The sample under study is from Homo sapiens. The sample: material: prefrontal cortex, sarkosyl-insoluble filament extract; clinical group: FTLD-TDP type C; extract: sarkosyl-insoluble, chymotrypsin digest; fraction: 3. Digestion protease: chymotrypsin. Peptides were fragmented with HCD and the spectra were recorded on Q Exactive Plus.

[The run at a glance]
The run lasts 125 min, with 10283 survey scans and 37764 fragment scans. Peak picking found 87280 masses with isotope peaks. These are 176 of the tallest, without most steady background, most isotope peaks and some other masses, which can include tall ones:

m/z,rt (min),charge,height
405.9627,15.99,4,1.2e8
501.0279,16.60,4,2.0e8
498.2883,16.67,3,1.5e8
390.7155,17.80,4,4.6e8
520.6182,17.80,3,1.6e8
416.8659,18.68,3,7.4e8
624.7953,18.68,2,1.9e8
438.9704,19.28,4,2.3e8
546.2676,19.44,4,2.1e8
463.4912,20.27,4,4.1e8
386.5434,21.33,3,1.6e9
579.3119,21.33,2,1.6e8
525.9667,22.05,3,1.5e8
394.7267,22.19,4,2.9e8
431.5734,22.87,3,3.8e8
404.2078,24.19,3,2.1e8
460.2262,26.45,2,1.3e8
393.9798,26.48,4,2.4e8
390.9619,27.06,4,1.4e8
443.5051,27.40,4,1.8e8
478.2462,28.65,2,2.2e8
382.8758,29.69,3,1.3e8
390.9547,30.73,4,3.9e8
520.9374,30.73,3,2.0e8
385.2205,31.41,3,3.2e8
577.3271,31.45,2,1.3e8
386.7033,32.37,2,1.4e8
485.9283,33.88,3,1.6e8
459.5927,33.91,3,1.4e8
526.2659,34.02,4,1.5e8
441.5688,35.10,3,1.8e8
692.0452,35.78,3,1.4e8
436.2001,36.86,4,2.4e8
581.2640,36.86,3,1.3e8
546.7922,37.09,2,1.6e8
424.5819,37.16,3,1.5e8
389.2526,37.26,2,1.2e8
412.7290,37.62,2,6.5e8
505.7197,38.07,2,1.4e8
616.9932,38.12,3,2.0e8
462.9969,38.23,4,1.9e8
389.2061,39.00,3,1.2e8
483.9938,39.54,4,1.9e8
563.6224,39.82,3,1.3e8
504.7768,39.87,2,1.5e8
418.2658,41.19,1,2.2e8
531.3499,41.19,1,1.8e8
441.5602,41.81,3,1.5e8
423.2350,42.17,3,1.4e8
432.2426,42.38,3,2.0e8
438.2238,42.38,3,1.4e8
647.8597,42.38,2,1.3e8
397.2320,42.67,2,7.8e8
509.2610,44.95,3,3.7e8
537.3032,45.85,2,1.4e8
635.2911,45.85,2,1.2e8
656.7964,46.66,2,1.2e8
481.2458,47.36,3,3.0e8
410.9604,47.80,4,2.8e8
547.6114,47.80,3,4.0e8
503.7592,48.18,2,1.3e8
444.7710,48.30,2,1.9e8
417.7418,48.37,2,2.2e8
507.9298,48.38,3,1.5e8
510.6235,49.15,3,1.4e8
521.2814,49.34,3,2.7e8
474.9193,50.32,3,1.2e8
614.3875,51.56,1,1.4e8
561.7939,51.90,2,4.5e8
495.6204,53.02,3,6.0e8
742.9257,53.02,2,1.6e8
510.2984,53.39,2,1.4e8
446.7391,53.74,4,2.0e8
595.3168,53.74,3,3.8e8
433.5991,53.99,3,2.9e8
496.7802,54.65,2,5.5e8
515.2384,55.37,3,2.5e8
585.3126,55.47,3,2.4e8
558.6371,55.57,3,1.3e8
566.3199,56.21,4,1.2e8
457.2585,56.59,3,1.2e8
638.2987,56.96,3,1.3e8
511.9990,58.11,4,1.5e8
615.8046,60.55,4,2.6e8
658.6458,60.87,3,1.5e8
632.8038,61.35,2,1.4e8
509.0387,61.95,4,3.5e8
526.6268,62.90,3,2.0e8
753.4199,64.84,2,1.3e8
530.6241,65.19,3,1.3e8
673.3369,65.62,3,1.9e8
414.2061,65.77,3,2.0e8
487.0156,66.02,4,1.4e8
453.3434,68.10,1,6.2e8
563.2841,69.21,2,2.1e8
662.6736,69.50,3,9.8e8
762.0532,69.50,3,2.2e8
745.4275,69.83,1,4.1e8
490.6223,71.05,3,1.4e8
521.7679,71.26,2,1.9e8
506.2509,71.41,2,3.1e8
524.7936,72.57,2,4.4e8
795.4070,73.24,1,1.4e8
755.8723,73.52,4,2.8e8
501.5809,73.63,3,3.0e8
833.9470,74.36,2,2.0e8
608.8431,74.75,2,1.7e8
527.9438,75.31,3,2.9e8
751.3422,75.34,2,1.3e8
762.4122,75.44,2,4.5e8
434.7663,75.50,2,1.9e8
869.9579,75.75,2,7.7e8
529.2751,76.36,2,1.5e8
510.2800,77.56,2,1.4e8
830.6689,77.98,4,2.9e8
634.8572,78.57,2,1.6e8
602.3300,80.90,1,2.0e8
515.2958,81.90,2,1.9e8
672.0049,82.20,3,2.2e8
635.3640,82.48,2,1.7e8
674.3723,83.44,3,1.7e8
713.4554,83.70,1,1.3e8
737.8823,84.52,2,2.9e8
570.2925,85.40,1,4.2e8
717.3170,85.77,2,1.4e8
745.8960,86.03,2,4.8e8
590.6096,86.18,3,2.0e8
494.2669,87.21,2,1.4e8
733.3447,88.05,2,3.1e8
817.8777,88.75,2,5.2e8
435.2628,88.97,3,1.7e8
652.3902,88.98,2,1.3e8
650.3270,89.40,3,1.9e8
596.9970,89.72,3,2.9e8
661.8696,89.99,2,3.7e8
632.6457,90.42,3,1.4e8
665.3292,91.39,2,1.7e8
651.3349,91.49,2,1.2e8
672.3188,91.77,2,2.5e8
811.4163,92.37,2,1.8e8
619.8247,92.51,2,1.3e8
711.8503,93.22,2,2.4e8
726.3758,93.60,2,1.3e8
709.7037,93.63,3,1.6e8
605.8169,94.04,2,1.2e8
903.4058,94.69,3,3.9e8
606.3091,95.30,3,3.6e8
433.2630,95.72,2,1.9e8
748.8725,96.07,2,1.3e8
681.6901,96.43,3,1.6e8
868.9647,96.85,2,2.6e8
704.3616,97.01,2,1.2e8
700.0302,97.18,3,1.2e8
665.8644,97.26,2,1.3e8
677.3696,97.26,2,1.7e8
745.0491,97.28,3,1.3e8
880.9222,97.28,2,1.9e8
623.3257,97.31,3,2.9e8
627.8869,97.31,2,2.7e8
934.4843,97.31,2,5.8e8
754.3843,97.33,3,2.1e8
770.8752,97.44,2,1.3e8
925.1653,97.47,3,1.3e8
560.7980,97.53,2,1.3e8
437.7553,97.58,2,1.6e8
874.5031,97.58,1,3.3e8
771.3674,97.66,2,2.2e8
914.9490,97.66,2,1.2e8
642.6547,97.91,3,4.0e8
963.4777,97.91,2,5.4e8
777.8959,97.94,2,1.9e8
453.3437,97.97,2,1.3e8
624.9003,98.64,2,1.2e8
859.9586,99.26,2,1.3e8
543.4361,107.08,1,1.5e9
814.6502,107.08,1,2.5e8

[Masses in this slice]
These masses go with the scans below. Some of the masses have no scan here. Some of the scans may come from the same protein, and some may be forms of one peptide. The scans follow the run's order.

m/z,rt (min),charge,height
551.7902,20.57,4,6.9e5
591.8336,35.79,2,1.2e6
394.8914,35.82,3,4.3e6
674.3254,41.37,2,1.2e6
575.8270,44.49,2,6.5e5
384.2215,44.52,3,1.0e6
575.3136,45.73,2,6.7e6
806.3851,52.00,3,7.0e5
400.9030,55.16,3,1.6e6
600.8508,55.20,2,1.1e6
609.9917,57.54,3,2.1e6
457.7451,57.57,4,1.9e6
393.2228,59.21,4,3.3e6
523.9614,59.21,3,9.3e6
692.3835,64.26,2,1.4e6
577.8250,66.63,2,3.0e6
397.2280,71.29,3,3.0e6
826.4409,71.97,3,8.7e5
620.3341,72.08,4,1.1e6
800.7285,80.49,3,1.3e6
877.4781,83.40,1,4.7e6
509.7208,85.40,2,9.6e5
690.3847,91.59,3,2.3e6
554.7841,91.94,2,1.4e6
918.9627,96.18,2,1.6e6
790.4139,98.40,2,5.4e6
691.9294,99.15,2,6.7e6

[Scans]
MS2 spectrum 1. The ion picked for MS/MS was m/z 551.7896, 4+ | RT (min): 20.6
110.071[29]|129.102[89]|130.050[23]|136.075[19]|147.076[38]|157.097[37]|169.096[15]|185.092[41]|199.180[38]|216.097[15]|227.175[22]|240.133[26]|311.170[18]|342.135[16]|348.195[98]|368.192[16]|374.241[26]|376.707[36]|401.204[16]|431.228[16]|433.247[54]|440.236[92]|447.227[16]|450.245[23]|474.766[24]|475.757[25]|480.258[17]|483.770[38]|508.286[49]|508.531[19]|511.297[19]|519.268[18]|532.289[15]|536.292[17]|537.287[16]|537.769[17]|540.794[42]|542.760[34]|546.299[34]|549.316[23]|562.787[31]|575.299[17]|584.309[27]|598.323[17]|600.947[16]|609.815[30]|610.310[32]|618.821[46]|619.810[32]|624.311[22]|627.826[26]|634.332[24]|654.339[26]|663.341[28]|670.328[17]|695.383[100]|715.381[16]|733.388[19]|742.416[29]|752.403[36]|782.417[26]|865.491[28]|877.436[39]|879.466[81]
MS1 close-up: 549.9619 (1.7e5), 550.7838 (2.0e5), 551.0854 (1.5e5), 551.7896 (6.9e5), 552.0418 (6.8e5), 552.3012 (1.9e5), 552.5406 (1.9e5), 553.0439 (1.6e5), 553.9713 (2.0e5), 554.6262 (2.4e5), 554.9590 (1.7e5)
Peptide call: KPRPSADLTNSSAPSPSHKVQ (99%)
Protein: Serine/threonine-protein kinase MARK2 (MARK2, Q7KZI7)
Peak identities:
H immonium: 110.071
y1-NH3: 130.050
y1: 147.076
PS-CO internal: 157.097
AP internal: 169.096
PS internal: 185.092
TN internal: 216.097
y6++: 348.195
b7-NH3++: 368.192
y3: 374.241
b7++: 376.707
ADLT internal: 401.204
y8-H2O++: 431.228
b8++: 433.247
y8++: 440.236
y13+++: 447.227
PSHK internal: 450.245
b9-H2O++: 474.766
y9++: 475.757
b9++: 483.770
y4: 511.297
y10++: 519.268
b10++: 540.794
b5-NH3: 549.316
y11++: 562.787
b11-H2O++: 575.299
b11++: 584.309
y5: 598.323
b12-H2O++: 618.821
y12++: 619.810
PRPSAD internal: 624.311
b12++: 627.826
PSPSHK internal: 634.332
b13-H2O++: 654.339
b13++: 663.341
y13++: 670.328
y6: 695.383
b7: 752.403
y7: 782.417
b8: 865.491
y8: 879.466

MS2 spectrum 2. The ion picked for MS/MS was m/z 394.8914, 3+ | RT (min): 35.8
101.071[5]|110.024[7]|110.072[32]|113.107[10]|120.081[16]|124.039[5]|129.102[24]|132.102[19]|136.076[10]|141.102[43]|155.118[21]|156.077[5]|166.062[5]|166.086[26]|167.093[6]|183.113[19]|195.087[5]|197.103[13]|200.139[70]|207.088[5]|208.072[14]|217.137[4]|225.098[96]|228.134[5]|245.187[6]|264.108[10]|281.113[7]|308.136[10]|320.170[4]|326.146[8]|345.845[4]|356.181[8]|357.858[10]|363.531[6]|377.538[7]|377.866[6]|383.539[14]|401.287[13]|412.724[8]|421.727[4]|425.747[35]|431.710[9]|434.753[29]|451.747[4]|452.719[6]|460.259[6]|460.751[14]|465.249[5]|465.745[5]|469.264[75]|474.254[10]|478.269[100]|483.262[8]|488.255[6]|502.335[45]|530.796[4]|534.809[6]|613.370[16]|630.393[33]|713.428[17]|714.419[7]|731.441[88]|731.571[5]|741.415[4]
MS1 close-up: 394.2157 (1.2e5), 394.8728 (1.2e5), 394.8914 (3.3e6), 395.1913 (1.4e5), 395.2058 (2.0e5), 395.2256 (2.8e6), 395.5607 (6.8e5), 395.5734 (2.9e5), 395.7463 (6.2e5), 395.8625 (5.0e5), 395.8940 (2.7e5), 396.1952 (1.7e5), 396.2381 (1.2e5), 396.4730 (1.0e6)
Peptide call: NISHTQTRLL (99%)
Protein: U5 small nuclear ribonucleoprotein 200 kDa helicase (SNRNP200, O75643)
Peak identities:
Q immonium: 101.071
H immonium: 110.072
y1: 132.102
SH-CO internal: 197.103
a2: 200.139
SH-H2O internal: 207.088
SH internal: 225.098
b2: 228.134
y2: 245.187
SHT-H2O internal: 308.136
SHT internal: 326.146
y3: 401.287
y7-H2O++: 425.747
y7++: 434.753
y8-H2O++: 469.264
y8++: 478.269
y4: 502.335
y9++: 534.809
y5-NH3: 613.370
y5: 630.393
y6-H2O: 713.428
y6-NH3: 714.419
y6: 731.441

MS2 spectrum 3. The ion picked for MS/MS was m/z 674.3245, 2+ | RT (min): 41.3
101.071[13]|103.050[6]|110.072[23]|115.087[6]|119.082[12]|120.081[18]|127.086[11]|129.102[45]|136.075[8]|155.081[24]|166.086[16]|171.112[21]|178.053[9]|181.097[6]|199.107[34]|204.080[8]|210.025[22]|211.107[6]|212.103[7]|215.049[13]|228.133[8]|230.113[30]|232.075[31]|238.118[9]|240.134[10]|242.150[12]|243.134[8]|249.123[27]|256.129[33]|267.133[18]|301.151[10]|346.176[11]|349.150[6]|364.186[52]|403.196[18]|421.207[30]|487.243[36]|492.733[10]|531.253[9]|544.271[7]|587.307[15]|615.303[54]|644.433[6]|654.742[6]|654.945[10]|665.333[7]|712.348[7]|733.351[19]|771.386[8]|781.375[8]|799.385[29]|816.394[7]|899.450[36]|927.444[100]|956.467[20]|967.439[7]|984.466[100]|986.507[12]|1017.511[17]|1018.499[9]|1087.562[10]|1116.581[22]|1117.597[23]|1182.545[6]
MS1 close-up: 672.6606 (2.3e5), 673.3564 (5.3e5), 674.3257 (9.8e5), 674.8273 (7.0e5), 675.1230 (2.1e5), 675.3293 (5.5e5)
Peptide call: AC[Carbamidomethyl]VRQPSQGPTF (99%)
Protein: C-1-tetrahydrofolate synthase, cytoplasmic (MTHFD1, P11586)
Peak identities:
Q immonium: 101.071
F immonium: 120.081
GP-CO internal: 127.086
GP internal: 155.081
y1: 166.086
PT-CO internal: 171.112
PT-H2O internal: 181.097
PT internal: 199.107
a2: 204.080
b2: 232.075
GPT-H2O internal: 238.118
y2-H2O: 249.123
GPT internal: 256.129
y2: 267.133
y3-H2O: 346.176
y3: 364.186
y4-H2O: 403.196
y4: 421.207
b4: 487.243
b9++: 492.733
y5-H2O: 531.253
a5: 587.307
b5: 615.303
b6: 712.348
y7: 733.351
a7: 771.386
b7-H2O: 781.375
b7: 799.385
a8: 899.450
b8: 927.444
a9: 956.467
b9-NH3: 967.439
b9: 984.466
y9: 1017.511
y10: 1116.581

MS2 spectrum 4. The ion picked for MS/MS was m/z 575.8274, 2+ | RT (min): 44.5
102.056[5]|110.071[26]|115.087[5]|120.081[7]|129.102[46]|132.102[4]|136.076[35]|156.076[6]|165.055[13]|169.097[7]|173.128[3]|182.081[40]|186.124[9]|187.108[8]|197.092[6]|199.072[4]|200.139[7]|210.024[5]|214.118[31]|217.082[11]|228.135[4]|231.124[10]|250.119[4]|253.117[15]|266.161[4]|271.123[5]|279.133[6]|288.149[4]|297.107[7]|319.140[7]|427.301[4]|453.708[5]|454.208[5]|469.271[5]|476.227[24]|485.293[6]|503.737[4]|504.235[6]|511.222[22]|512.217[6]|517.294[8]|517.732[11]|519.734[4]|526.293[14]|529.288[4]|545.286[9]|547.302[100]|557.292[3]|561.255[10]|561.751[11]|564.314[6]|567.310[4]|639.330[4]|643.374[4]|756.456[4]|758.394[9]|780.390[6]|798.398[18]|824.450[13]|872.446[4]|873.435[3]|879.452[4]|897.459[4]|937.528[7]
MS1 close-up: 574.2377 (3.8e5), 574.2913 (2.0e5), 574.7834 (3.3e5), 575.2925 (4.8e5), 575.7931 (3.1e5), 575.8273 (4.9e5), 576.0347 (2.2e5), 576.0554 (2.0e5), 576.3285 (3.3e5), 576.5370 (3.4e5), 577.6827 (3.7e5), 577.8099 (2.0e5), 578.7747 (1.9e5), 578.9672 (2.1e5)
Peptide call: VNLGKKITDY (99%)
Protein: U5 small nuclear ribonucleoprotein 200 kDa helicase (SNRNP200, O75643)
Peak identities:
Y immonium: 136.076
y1: 182.081
a2: 186.124
b2-NH3: 197.092
b2: 214.118
y2: 297.107
LGKK internal: 427.301
y8++: 469.271
b9++: 485.293
y9++: 526.293
prec-NH3++: 567.310
y5: 639.330
y7: 824.450
y8: 937.528

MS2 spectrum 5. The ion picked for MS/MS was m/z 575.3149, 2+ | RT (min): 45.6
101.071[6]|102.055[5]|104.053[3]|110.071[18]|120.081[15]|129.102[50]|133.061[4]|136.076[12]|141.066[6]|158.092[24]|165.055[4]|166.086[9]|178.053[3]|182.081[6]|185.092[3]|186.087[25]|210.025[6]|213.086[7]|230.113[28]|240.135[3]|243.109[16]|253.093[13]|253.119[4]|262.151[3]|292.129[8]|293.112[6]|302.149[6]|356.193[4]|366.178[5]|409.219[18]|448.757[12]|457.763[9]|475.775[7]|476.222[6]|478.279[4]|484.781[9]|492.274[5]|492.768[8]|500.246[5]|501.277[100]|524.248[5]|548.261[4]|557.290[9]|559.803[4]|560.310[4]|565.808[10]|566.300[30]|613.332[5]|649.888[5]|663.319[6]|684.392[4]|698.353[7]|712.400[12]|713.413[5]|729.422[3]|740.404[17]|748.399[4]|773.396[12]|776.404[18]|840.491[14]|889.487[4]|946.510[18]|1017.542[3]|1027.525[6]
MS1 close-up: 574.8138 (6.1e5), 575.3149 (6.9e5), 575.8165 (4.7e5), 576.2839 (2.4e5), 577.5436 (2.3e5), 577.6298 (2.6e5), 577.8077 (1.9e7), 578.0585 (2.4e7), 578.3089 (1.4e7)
Peptide call: RVEDLVKQY (99%)
Protein: Double-strand break repair protein MRE11 (MRE11, P49959)
Peak identities:
Q immonium: 101.071
E immonium: 102.055
Y immonium: 136.076
y1: 182.081
y2-H2O: 292.129
y2-NH3: 293.112
b8-H2O++: 475.775
b8++: 484.781
b4: 500.246
b5: 613.332
b6: 712.400
b7: 840.491

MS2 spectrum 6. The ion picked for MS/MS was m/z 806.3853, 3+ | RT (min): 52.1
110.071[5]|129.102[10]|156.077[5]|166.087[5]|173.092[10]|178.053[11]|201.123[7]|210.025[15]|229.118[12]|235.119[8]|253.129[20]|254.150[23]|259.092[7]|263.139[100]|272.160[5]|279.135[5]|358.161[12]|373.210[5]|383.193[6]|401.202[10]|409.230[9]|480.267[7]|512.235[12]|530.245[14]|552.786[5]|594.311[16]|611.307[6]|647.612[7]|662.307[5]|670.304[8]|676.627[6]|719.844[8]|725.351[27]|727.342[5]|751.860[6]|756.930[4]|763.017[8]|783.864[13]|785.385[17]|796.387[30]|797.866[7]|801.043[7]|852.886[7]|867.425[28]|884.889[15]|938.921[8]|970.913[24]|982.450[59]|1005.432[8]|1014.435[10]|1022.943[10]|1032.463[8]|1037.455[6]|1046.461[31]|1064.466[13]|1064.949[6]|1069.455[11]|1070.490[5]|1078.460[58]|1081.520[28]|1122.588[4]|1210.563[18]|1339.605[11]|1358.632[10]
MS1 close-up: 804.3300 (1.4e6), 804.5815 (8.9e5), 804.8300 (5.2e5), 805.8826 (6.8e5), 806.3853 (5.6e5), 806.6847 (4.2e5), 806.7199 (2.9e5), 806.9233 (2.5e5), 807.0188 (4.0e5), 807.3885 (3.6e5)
Peptide call: none found

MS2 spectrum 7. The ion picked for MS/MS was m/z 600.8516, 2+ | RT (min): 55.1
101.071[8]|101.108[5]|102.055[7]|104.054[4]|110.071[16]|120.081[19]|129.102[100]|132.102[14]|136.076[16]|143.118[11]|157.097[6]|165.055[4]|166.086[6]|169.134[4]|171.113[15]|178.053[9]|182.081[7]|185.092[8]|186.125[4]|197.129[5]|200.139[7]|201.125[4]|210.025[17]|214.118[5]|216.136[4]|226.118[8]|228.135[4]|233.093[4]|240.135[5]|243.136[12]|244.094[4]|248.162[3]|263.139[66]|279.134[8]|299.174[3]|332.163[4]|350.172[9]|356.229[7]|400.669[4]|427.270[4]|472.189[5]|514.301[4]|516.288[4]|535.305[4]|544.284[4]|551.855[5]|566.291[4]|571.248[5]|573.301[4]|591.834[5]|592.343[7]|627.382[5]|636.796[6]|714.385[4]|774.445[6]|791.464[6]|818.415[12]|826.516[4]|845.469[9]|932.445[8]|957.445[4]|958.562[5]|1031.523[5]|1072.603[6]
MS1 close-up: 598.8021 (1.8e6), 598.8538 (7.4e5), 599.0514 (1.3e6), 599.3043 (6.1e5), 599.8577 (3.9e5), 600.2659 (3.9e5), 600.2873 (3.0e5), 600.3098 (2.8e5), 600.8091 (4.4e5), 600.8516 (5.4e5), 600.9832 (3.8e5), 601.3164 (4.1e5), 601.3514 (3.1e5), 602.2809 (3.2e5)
Peptide call: KNIASKIANEL (99%)
Protein: Serine/threonine-protein kinase MARK2 (MARK2, Q7KZI7) (or a close relative)
Peak identities:
a1: 101.108
E immonium: 102.055
y1: 132.102
b2-NH3: 226.118
y2-H2O: 243.136
b3: 356.229
b4: 427.270
b5: 514.301
b10++: 535.305
prec-NH3++: 592.343
y7: 774.445
b8: 826.516
y8: 845.469
y9: 958.562
y10: 1072.603

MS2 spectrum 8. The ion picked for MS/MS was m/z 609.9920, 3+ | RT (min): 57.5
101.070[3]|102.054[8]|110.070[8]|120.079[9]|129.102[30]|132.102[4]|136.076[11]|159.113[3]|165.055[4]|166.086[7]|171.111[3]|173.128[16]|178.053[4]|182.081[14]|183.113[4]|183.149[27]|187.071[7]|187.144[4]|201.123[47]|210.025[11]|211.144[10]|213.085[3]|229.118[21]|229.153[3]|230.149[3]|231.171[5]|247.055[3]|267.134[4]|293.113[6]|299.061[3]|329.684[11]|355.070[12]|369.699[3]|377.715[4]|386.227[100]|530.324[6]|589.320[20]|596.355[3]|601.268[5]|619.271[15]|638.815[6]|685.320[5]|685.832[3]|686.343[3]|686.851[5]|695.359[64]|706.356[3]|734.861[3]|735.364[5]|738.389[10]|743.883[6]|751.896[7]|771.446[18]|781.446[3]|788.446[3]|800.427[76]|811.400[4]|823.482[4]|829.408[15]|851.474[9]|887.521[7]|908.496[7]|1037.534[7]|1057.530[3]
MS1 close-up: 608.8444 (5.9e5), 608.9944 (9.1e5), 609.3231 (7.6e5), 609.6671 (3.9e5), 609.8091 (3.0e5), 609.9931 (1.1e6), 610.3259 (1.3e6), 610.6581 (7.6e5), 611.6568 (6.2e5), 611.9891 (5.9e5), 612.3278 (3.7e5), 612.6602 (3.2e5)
Peptide call: VEPLPDYKDPRRTEL (90%)
Protein: Serine/threonine-protein kinase MARK2 (MARK2, Q7KZI7)
Peak identities:
E immonium: 102.054
y1: 132.102
Y immonium: 136.076
PL-CO internal: 183.149
a2: 201.123
PL internal: 211.144
PD internal: 213.085
b2: 229.118
y6-NH3++: 377.715
y6++: 386.227
y9++: 589.320
PDYKD internal: 619.271
y11-NH3++: 686.851
y11++: 695.359
y12++: 751.896
y6: 771.446
y13++: 800.427

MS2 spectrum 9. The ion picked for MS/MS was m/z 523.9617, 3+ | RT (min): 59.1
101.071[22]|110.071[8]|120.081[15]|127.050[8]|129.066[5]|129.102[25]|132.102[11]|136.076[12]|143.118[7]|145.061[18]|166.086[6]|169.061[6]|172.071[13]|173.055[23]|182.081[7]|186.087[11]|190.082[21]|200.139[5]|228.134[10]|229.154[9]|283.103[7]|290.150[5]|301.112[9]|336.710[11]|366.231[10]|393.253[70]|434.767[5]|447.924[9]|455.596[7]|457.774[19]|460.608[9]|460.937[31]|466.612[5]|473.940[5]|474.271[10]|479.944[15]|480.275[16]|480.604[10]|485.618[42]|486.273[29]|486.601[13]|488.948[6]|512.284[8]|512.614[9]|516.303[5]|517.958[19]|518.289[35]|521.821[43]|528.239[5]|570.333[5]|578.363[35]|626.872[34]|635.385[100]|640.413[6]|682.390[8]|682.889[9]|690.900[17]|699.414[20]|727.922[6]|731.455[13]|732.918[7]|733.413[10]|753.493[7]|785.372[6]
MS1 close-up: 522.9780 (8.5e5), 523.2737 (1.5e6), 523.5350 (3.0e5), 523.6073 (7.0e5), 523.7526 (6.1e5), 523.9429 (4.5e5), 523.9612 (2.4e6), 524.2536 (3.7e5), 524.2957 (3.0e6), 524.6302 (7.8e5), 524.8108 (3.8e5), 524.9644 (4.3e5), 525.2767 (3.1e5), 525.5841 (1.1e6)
Peptide call: DGQNLKELRERVL (99%)
Protein: Serine/threonine-protein kinase MARK2 (MARK2, Q7KZI7) (or a close relative)
Peak identities:
Q immonium: 101.071
y1: 132.102
a2: 145.061
b2: 173.055
GQ internal: 186.087
NL-CO internal: 200.139
NL internal: 228.134
b3-H2O: 283.103
b3: 301.112
y5++: 336.710
y6++: 393.253
y7++: 457.774
y11+++: 466.612
y12+++: 485.618
prec-H2O+++: 517.958
prec-NH3+++: 518.289
y8++: 521.821
b5: 528.239
y9++: 578.363
y10-NH3++: 626.872
y10++: 635.385
y11-NH3++: 690.900
y11++: 699.414
y12++: 727.922
b7: 785.372

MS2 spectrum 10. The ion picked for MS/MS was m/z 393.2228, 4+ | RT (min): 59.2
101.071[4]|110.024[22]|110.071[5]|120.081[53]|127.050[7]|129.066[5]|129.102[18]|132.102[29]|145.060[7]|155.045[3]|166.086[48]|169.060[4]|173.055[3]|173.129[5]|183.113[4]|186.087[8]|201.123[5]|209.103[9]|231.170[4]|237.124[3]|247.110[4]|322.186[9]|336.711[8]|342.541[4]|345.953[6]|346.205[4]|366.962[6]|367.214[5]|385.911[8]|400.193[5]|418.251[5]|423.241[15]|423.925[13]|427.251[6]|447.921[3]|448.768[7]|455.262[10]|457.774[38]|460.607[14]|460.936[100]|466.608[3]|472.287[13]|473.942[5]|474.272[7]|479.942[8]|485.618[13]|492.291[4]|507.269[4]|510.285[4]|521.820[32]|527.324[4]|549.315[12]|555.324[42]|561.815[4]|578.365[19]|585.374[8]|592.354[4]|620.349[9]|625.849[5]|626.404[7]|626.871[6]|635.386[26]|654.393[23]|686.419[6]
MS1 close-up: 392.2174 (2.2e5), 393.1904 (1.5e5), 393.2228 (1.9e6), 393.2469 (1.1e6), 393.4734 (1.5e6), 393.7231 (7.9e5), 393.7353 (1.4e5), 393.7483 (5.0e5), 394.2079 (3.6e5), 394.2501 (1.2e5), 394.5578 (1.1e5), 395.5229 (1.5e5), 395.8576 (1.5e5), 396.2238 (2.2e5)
Same neutral mass as scan 9, in a different charge state and at about the same time. Shared peaks include scan 9's y1, y5++, y7++, y8++, y9++, y10++, y11+++ and y12+++.
Peptide call: DGQNLKELRERVL (99%)
Protein: Serine/threonine-protein kinase MARK2 (MARK2, Q7KZI7) (or a close relative)
Peak identities:
Q immonium: 101.071
y1: 132.102
a2: 145.060
b2-H2O: 155.045
b2: 173.055
y2: 231.170
y5++: 336.711
y9+++: 385.911
y10+++: 423.925
y7-H2O++: 448.768
y7++: 457.774
y11+++: 466.608
y12+++: 485.618
y8++: 521.820
y9++: 578.365
y10-NH3++: 626.871
y10++: 635.386

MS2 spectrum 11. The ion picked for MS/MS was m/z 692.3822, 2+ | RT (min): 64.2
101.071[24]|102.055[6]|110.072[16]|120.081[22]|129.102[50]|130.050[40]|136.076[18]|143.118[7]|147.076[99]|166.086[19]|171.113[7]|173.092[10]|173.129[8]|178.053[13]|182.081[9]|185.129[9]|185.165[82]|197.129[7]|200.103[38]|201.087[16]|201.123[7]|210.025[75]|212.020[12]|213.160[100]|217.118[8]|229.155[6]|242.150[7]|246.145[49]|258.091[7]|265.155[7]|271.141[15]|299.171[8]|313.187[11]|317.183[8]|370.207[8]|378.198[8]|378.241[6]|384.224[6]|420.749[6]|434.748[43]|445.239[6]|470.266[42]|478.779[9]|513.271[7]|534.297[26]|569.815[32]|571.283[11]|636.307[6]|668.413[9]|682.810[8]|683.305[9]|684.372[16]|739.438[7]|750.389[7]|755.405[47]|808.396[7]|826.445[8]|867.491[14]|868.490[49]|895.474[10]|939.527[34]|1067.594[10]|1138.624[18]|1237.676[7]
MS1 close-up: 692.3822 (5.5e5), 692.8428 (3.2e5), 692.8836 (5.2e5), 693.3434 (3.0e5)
Peptide call: AEGGKGALALAQAVQ (99%)
Protein: C-1-tetrahydrofolate synthase, cytoplasmic (MTHFD1, P11586)
Peak identities:
Q immonium: 101.071
E immonium: 102.055
y1-NH3: 130.050
AV-CO internal: 143.118
y1: 147.076
AV internal: 171.113
a2: 173.092
AL internal: 185.129
AQ internal: 200.103
b2: 201.087
GAL internal: 242.150
y2: 246.145
AQA internal: 271.141
y3-H2O: 299.171
LAQ internal: 313.187
y3: 317.183
AQAV internal: 370.207
ALAQ internal: 384.224
b10++: 434.748
y4: 445.239
b11++: 470.266
b12++: 534.297
b13++: 569.815
b7: 571.283
b8: 684.372
b9: 755.405
y9-NH3: 867.491
b10: 868.490
b11: 939.527
b12: 1067.594
b13: 1138.624

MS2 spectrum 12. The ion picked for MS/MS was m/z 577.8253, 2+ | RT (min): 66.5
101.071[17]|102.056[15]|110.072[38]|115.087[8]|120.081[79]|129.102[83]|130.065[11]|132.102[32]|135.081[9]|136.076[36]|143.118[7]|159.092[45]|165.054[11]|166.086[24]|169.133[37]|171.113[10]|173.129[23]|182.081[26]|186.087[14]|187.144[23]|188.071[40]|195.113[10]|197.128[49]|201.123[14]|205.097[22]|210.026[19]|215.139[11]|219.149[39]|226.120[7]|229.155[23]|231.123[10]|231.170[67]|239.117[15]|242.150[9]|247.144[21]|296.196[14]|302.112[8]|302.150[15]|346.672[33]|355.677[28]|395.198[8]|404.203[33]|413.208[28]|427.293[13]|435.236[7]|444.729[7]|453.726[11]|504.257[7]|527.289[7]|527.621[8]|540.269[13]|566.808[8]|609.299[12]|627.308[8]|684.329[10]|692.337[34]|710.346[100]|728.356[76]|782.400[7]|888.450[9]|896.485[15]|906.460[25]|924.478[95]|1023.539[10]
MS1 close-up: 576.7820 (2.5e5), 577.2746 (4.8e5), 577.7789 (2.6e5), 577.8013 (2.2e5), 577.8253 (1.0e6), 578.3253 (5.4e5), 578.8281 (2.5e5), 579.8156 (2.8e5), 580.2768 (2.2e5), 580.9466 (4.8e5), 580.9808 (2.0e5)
Peptide call: HTLTSSTPVVL (99%)
Protein: Transmembrane protein 11, mitochondrial (TMEM11, P17152)
Peak identities:
H immonium: 110.072
y1: 132.102
y2: 231.170
b2: 239.117
PVV internal: 296.196
b7-H2O++: 355.677
b8-H2O++: 404.203
b8++: 413.208
y4: 427.293
b4-H2O: 435.236
b5: 540.269
b6-H2O: 609.299
b6: 627.308
b7-H2O: 710.346
b7: 728.356
a9: 896.485
b9-H2O: 906.460
b9: 924.478
b10: 1023.539

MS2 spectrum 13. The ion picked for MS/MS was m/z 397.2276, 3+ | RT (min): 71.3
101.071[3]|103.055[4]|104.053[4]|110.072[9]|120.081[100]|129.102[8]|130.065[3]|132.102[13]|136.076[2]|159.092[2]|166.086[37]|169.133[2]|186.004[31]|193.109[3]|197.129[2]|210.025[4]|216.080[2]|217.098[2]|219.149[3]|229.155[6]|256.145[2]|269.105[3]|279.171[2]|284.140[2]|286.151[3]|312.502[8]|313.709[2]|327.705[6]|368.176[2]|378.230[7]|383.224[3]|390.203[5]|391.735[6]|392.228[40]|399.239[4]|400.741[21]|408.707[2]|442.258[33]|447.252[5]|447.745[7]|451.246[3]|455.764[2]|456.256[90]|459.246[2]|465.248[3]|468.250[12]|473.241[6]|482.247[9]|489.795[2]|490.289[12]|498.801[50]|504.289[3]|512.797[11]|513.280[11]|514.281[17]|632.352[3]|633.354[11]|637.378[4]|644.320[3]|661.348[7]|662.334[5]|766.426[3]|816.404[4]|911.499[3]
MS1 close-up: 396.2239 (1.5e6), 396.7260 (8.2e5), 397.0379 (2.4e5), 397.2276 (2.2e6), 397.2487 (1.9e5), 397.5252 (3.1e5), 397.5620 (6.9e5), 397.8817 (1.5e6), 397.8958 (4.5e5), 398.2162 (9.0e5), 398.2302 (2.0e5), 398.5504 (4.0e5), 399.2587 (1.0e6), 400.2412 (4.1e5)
Peptide call: ERRLVEQLF (99%)
Protein: U5 small nuclear ribonucleoprotein 200 kDa helicase (SNRNP200, O75643)
Peak identities:
Q immonium: 101.071
F immonium: 120.081
y1: 166.086
y2: 279.171
b2: 286.151
b5++: 327.705
b6-H2O++: 383.224
y3-NH3: 390.203
b6++: 392.228
b7-H2O++: 447.252
b7-NH3++: 447.745
b7++: 456.256
b8-NH3++: 504.289
b8++: 512.797
b5-NH3: 637.378
b6-NH3: 766.426
b7: 911.499

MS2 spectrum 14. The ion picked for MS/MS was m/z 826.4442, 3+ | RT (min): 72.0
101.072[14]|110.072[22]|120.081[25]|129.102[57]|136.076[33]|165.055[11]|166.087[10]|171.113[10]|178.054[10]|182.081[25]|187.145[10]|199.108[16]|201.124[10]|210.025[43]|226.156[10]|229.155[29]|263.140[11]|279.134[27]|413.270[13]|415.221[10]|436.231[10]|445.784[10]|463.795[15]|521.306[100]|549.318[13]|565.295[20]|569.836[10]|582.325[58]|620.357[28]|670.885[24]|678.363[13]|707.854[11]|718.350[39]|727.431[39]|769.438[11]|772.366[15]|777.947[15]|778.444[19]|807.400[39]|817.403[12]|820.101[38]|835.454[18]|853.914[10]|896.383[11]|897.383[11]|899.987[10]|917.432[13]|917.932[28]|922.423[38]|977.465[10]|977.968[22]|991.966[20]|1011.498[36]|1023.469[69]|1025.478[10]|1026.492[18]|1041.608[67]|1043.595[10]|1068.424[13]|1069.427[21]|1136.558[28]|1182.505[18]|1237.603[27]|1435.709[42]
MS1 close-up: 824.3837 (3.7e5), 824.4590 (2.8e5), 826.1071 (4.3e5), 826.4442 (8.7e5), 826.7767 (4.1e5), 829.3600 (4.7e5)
Peptide call: KRLGIEKTDPTTLTDEEINRF picked at isotope +1 (99%)
Protein: C-1-tetrahydrofolate synthase, cytoplasmic (MTHFD1, P11586)
Peak identities:
F immonium: 120.081
y1: 166.087
LG internal: 171.113
PT internal: 199.108
b7++: 413.270
y3: 436.231
b8++: 463.795
b9++: 521.306
y4: 549.318
b10++: 569.836
b11++: 620.357
b12++: 670.885
y5: 678.363
y12++: 718.350
b13++: 727.431
b14-NH3++: 769.438
b14++: 777.947
b14++ isotope: 778.444
y6: 807.400
y14-H2O++: 817.403
prec-H2O+++: 820.101
b15++: 835.454
b16++: 899.987
y7: 922.423
y17++: 1011.498
y8: 1023.469
b9: 1041.608
y9: 1136.558
y10: 1237.603
y12: 1435.709

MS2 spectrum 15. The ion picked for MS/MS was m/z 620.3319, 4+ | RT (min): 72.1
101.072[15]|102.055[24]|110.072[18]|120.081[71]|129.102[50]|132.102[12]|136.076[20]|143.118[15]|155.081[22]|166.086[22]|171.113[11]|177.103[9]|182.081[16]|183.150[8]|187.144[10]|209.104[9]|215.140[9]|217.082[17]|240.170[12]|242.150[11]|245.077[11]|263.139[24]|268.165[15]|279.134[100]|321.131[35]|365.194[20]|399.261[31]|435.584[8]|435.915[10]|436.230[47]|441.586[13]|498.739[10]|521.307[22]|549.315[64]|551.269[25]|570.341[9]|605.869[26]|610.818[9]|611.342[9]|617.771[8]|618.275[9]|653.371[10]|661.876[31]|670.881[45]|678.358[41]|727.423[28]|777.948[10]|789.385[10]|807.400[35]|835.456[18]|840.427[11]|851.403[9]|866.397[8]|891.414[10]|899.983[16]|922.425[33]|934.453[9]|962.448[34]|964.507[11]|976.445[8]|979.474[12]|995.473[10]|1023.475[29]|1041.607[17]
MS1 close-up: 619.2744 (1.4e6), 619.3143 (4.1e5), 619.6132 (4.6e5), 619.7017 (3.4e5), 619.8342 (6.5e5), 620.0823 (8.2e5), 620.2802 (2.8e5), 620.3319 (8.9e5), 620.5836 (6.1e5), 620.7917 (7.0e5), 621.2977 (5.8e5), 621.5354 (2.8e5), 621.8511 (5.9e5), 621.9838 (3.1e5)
Peptide call: KRLGIEKTDPTTLTDEEINRF picked at isotope +2 (90%)
Protein: C-1-tetrahydrofolate synthase, cytoplasmic (MTHFD1, P11586)
Peak identities:
E immonium: 102.055
F immonium: 120.081
LG-CO internal: 143.118
y1: 166.086
LG internal: 171.113
TL-CO internal: 187.144
TL internal: 215.140
TD internal: 217.082
DE internal: 245.077
y3: 436.230
b9++: 521.307
y4: 549.315
b12-H2O++: 661.876
b12++: 670.881
y5: 678.358
b13++: 727.423
b14++: 777.948
y6-H2O: 789.385
y6: 807.400
b15++: 835.456
b16++: 899.983
y7: 922.425
b17++: 964.507
y8: 1023.475
b9: 1041.607

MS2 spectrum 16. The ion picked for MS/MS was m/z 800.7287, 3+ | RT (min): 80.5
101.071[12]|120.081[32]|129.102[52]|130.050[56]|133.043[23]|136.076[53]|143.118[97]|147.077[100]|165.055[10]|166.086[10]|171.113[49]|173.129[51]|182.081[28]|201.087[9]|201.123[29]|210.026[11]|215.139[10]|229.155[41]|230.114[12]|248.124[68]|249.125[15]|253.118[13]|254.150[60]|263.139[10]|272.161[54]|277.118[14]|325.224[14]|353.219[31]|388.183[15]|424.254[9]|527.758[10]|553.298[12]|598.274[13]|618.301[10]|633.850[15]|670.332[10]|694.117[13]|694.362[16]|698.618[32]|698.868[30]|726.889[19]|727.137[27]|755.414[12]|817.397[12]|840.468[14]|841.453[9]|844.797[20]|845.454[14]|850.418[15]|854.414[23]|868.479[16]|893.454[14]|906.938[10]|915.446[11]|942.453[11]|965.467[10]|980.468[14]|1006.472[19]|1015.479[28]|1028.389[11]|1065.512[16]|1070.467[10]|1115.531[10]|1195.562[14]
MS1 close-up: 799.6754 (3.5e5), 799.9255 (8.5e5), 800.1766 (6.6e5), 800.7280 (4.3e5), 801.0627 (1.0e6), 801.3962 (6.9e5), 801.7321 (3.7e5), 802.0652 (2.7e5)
Peptide call: GITVAELTGDHQLC[Carbamidomethyl]KEEISATQ (90%)
Protein: U5 small nuclear ribonucleoprotein 200 kDa helicase (SNRNP200, O75643)
Peak identities:
Q immonium: 101.071
y1-NH3: 130.050
C(cam) immonium: 133.043
a2: 143.118
y1: 147.077
b2: 171.113
TV-CO internal: 173.129
AE internal: 201.087
TV internal: 201.123
IT internal: 215.139
y2-H2O: 230.114
y2: 248.124
b3-H2O: 254.150
b3: 272.161
b4-H2O: 353.219
y4-H2O: 388.183
b5-H2O: 424.254
b6-H2O: 553.298
y16++: 915.446
y18-H2O++: 1006.472
y18++: 1015.479
y20++: 1115.531

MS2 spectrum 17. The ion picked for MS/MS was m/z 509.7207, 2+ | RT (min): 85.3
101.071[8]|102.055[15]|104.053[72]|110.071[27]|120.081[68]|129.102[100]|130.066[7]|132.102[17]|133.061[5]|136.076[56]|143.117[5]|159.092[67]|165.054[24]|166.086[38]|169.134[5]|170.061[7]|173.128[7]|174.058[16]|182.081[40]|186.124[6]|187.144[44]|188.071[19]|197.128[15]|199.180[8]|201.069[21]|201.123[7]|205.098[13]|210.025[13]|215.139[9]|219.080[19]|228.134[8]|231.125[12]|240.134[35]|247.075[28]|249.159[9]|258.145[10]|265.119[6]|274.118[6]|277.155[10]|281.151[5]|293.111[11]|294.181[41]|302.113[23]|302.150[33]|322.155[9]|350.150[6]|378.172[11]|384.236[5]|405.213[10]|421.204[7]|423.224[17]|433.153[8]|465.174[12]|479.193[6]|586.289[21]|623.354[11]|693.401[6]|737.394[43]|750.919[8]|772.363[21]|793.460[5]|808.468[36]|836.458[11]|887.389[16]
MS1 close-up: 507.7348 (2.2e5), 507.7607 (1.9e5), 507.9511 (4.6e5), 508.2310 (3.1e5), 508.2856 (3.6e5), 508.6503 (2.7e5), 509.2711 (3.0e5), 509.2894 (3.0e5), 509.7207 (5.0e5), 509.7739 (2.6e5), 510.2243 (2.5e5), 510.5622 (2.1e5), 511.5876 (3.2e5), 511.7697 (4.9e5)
Peptide call: MDWYEKF (99%)
Protein: U5 small nuclear ribonucleoprotein 200 kDa helicase (SNRNP200, O75643)
Peak identities:
E immonium: 102.055
M immonium: 104.053
F immonium: 120.081
Y immonium: 136.076
W immonium: 159.092
y1: 166.086
a2: 219.080
b2: 247.075
y2-NH3: 277.155
y2: 294.181
y5-NH3++: 378.172
y3-H2O: 405.213
y3: 423.224
b3: 433.153
DWY internal: 465.174
WYE internal: 479.193
y4: 586.289
y5: 772.363
y6: 887.389

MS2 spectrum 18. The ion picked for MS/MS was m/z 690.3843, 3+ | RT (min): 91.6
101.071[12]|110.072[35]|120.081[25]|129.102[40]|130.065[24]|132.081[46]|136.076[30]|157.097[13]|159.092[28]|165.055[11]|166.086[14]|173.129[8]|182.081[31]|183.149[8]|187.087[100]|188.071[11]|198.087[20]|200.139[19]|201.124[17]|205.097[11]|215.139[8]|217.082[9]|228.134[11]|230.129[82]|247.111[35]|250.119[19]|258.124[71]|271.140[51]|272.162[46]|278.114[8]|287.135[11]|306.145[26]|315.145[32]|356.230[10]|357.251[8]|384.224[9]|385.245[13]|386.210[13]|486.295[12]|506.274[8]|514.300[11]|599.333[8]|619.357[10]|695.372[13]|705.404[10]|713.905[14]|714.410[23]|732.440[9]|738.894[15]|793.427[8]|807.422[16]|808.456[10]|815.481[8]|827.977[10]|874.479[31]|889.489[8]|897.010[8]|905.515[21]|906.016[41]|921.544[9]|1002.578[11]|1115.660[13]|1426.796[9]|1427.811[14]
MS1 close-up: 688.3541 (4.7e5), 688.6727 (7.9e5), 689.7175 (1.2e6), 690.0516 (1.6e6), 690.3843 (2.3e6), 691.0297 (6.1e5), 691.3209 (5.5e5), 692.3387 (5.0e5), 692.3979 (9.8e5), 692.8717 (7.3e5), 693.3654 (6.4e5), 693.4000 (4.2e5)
Peptide call: AWGVNLPAHTVIIKGTQVY picked at isotope +2 (85%)
Protein: U5 small nuclear ribonucleoprotein 200 kDa helicase (SNRNP200, O75643)
Peak identities:
Q immonium: 101.071
H immonium: 110.072
Y immonium: 136.076
W immonium: 159.092
y1: 182.081
a2: 230.129
b2: 258.124
GVN internal: 271.140
GTQ internal: 287.135
b3: 315.145
GVNL internal: 384.224
PAHTV internal: 506.274
PAHTVI internal: 619.357
y6: 695.372
y13++: 713.905
y13++ isotope: 714.410
y7: 808.456
y17++: 905.515
y17++ isotope: 906.016
y8: 921.544
y13: 1426.796
y13 isotope: 1427.811

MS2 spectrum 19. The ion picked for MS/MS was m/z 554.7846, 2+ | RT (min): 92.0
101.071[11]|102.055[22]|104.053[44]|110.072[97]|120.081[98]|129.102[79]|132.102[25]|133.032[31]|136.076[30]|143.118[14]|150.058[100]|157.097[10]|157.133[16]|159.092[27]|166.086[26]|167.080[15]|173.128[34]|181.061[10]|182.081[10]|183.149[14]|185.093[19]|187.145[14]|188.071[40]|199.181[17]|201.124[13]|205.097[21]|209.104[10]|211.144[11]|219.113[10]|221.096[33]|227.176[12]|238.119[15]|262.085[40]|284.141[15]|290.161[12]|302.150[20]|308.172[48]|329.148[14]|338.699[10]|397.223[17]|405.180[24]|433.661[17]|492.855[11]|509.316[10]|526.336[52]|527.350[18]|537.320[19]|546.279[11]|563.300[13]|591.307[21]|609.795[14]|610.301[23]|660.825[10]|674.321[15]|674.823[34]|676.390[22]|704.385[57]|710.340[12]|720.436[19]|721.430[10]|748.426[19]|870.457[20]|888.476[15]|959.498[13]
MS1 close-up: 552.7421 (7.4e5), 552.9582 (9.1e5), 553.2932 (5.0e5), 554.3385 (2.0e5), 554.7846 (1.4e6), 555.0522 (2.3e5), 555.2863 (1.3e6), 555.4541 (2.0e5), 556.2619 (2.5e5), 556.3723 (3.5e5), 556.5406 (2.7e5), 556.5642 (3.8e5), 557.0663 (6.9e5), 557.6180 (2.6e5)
Peptide call: GLHPWLPSAM (99%)
Protein: NADH-ubiquinone oxidoreductase chain 5 (MT-ND5, P03915)
Peak identities:
M immonium: 104.053
H immonium: 110.072
a2: 143.118
y1: 150.058
W immonium: 159.092
y2: 221.096
b3-H2O: 290.161
b3: 308.172
PWL internal: 397.223
y4: 405.180
prec-NH3++: 546.279
b5: 591.307
a6: 676.390
b6: 704.385
b8-H2O: 870.457
b8: 888.476
b9: 959.498

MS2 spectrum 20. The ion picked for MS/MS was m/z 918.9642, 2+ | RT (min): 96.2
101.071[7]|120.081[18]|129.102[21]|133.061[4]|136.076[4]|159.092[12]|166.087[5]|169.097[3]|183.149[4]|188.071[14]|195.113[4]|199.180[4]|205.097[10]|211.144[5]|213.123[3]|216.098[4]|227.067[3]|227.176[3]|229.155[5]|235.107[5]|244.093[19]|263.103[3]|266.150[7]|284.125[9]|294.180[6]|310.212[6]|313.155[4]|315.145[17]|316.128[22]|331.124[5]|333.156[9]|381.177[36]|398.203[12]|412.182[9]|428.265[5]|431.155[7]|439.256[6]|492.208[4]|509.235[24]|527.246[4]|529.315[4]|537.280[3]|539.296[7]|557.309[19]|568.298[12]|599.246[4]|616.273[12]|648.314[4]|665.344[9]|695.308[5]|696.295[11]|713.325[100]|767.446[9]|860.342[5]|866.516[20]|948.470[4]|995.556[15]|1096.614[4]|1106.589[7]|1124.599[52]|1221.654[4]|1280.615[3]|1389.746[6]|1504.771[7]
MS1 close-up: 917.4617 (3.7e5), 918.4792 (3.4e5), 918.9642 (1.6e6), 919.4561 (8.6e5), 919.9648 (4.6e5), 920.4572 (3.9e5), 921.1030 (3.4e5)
Peptide call: KLWEPLVEEPPADQW (99%)
Protein: NADH dehydrogenase [ubiquinone] 1 alpha subcomplex subunit 5 (NDUFA5, Q16718)
Peak identities:
Q immonium: 101.071
W immonium: 159.092
PA internal: 169.097
PL-CO internal: 183.149
PP internal: 195.113
y1: 205.097
PL internal: 211.144
DQ-CO internal: 216.098
DQ internal: 244.093
PPA internal: 266.150
PAD internal: 284.125
PLV internal: 310.212
y2-H2O: 315.145
y2-NH3: 316.128
y2: 333.156
PPAD internal: 381.177
PADQ internal: 412.182
b3: 428.265
y3-NH3: 431.155
EPLV internal: 439.256
PPADQ internal: 509.235
a4: 529.315
b4-H2O: 539.296
b4: 557.309
PLVEE internal: 568.298
y5-NH3: 599.246
y5: 616.273
y6-H2O: 695.308
y6-NH3: 696.295
y6: 713.325
b6: 767.446
b7: 866.516
b8: 995.556
b9-H2O: 1106.589
b9: 1124.599
b10: 1221.654
y11: 1280.615
b12: 1389.746
b13: 1504.771

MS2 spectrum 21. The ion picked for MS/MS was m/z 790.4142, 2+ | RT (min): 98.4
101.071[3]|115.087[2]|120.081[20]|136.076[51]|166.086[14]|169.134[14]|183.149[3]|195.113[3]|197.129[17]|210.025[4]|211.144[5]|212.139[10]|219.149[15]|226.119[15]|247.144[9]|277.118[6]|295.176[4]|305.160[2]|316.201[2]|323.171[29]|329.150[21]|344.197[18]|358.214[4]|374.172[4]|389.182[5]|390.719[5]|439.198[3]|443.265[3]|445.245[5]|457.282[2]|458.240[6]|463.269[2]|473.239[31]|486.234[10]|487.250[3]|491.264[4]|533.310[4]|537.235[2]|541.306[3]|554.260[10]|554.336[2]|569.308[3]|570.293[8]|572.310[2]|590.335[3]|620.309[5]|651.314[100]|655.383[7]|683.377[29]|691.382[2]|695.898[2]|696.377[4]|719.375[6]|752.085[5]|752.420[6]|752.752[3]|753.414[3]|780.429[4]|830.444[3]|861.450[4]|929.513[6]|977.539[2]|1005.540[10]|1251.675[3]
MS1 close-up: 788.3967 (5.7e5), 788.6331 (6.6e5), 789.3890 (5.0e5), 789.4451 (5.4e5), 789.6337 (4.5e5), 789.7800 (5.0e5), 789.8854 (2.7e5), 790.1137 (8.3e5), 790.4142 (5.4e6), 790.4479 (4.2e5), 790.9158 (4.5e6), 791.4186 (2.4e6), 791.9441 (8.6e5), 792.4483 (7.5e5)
Peptide call: FVPVFEPLPPQYF (99%)
Protein: U5 small nuclear ribonucleoprotein 200 kDa helicase (SNRNP200, O75643)
Peak identities:
Q immonium: 101.071
F immonium: 120.081
Y immonium: 136.076
y1: 166.086
VP-CO internal: 169.134
PL-CO internal: 183.149
PP internal: 195.113
VP internal: 197.129
PL internal: 211.144
a2: 219.149
PQ internal: 226.119
b2: 247.144
FE internal: 277.118
a3: 316.201
PPQ internal: 323.171
y2: 329.150
b3: 344.197
FEP internal: 374.172
PQY internal: 389.182
y3-H2O: 439.198
b4: 443.265
PVFE internal: 473.239
PPQY internal: 486.234
PLPPQ internal: 533.310
y4-NH3: 537.235
y4: 554.260
PVFEP internal: 570.293
b5: 590.335
y5: 651.314
PVFEPL internal: 683.377
a6: 691.382
PLPPQY internal: 696.377
b6: 719.375
y7: 861.450
b8: 929.513
b11: 1251.675

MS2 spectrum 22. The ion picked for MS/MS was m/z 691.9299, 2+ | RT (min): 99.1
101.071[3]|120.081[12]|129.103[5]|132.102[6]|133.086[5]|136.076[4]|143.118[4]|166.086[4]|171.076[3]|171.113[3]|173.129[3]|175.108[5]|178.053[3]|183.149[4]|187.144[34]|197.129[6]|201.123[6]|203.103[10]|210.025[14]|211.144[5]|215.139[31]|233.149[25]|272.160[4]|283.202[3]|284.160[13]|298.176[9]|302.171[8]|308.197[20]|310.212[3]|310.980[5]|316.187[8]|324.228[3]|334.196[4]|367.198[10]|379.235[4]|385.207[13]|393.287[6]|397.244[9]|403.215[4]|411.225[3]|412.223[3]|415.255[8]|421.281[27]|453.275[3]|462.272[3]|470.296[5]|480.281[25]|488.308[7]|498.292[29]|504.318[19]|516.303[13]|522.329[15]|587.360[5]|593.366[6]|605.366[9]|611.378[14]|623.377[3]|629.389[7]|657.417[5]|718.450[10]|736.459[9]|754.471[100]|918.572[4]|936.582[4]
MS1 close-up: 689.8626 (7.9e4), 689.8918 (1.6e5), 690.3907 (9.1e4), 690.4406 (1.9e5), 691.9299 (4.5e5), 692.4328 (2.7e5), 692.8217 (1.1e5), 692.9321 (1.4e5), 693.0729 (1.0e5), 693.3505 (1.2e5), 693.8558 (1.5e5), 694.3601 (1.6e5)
Peptide call: TLTSLIPPILTTL (99%)
Protein: NADH-ubiquinone oxidoreductase chain 5 (MT-ND5, P03915)
Peak identities:
y1: 132.102
SL-CO internal: 173.129
TT-CO internal: 175.108
IP-CO internal: 183.149
a2: 187.144
b2-H2O: 197.129
SL internal: 201.123
TT internal: 203.103
IP internal: 211.144
b2: 215.139
y2: 233.149
LTS-H2O internal: 284.160
b3-H2O: 298.176
LTS internal: 302.171
IPP internal: 308.197
b3: 316.187
LIP internal: 324.228
y3: 334.196
b4-H2O: 385.207
b4: 403.215
LTSL internal: 415.255
LIPP internal: 421.281
a5: 488.308
b5-H2O: 498.292
b5: 516.303
PPILT internal: 522.329
b6-H2O: 611.378
PPILTT internal: 623.377
b6: 629.389
y6: 657.417
y7-H2O: 736.459
y7: 754.471
b9-H2O: 918.572
b9: 936.582

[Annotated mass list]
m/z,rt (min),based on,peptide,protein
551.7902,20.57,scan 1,KPRPSADLTNSSAPSPSHKVQ,MARK2
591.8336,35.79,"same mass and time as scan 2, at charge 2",NISHTQTRLL,SNRNP200
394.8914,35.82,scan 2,NISHTQTRLL,SNRNP200
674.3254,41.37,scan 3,AC[Carbamidomethyl]VRQPSQGPTF,MTHFD1
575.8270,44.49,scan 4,VNLGKKITDY,SNRNP200
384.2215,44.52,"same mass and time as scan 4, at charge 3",VNLGKKITDY,SNRNP200
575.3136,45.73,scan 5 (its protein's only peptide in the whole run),RVEDLVKQY,MRE11 (rests on one peptide)
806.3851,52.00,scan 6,no label,-
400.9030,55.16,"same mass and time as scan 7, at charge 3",KNIASKIANEL,MARK2 (or a close relative)
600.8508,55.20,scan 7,KNIASKIANEL,MARK2 (or a close relative)
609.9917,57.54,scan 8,VEPLPDYKDPRRTEL,MARK2
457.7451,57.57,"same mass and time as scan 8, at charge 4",VEPLPDYKDPRRTEL,MARK2
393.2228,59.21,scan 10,DGQNLKELRERVL,MARK2 (or a close relative)
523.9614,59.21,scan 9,DGQNLKELRERVL,MARK2 (or a close relative)
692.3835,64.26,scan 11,AEGGKGALALAQAVQ,MTHFD1
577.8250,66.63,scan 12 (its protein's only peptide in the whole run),HTLTSSTPVVL,TMEM11 (rests on one peptide)
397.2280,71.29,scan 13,ERRLVEQLF,SNRNP200
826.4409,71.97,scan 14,KRLGIEKTDPTTLTDEEINRF picked at isotope +1,MTHFD1
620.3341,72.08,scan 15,KRLGIEKTDPTTLTDEEINRF picked at isotope +2,MTHFD1
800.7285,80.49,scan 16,GITVAELTGDHQLC[Carbamidomethyl]KEEISATQ,SNRNP200
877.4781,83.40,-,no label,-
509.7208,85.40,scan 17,MDWYEKF,SNRNP200
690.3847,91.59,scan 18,AWGVNLPAHTVIIKGTQVY picked at isotope +2,SNRNP200
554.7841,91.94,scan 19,GLHPWLPSAM,MT-ND5
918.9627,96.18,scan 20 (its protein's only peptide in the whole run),KLWEPLVEEPPADQW,NDUFA5 (rests on one peptide)
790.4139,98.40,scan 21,FVPVFEPLPPQYF,SNRNP200
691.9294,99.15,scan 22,TLTSLIPPILTTL,MT-ND5

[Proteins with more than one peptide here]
- Scans 1, 7, 8, 9 and 10: 4 peptides of Serine/threonine-protein kinase MARK2 (MARK2, Q7KZI7). These scans cover residues 251-263, 317-331, 376-396 and 776-786 of its 788 residues. 2 of the peptides could also come from a close relative.
- Scans 2, 4, 13, 16, 17, 18 and 21: 7 peptides of U5 small nuclear ribonucleoprotein 200 kDa helicase (SNRNP200, O75643). These scans cover residues 173-182, 563-584, 816-834, 1255-1267, 1391-1397, 1531-1540 and 1628-1636 of its 2136 residues.
- Scans 3, 11, 14 and 15: 3 peptides of C-1-tetrahydrofolate synthase, cytoplasmic (MTHFD1, P11586). These scans cover residues 407-418, 498-518 and 789-803 of its 935 residues.
- Scans 19 and 22: 2 peptides of NADH-ubiquinone oxidoreductase chain 5 (MT-ND5, P03915). These scans cover residues 11-23 and 228-237 of its 603 residues.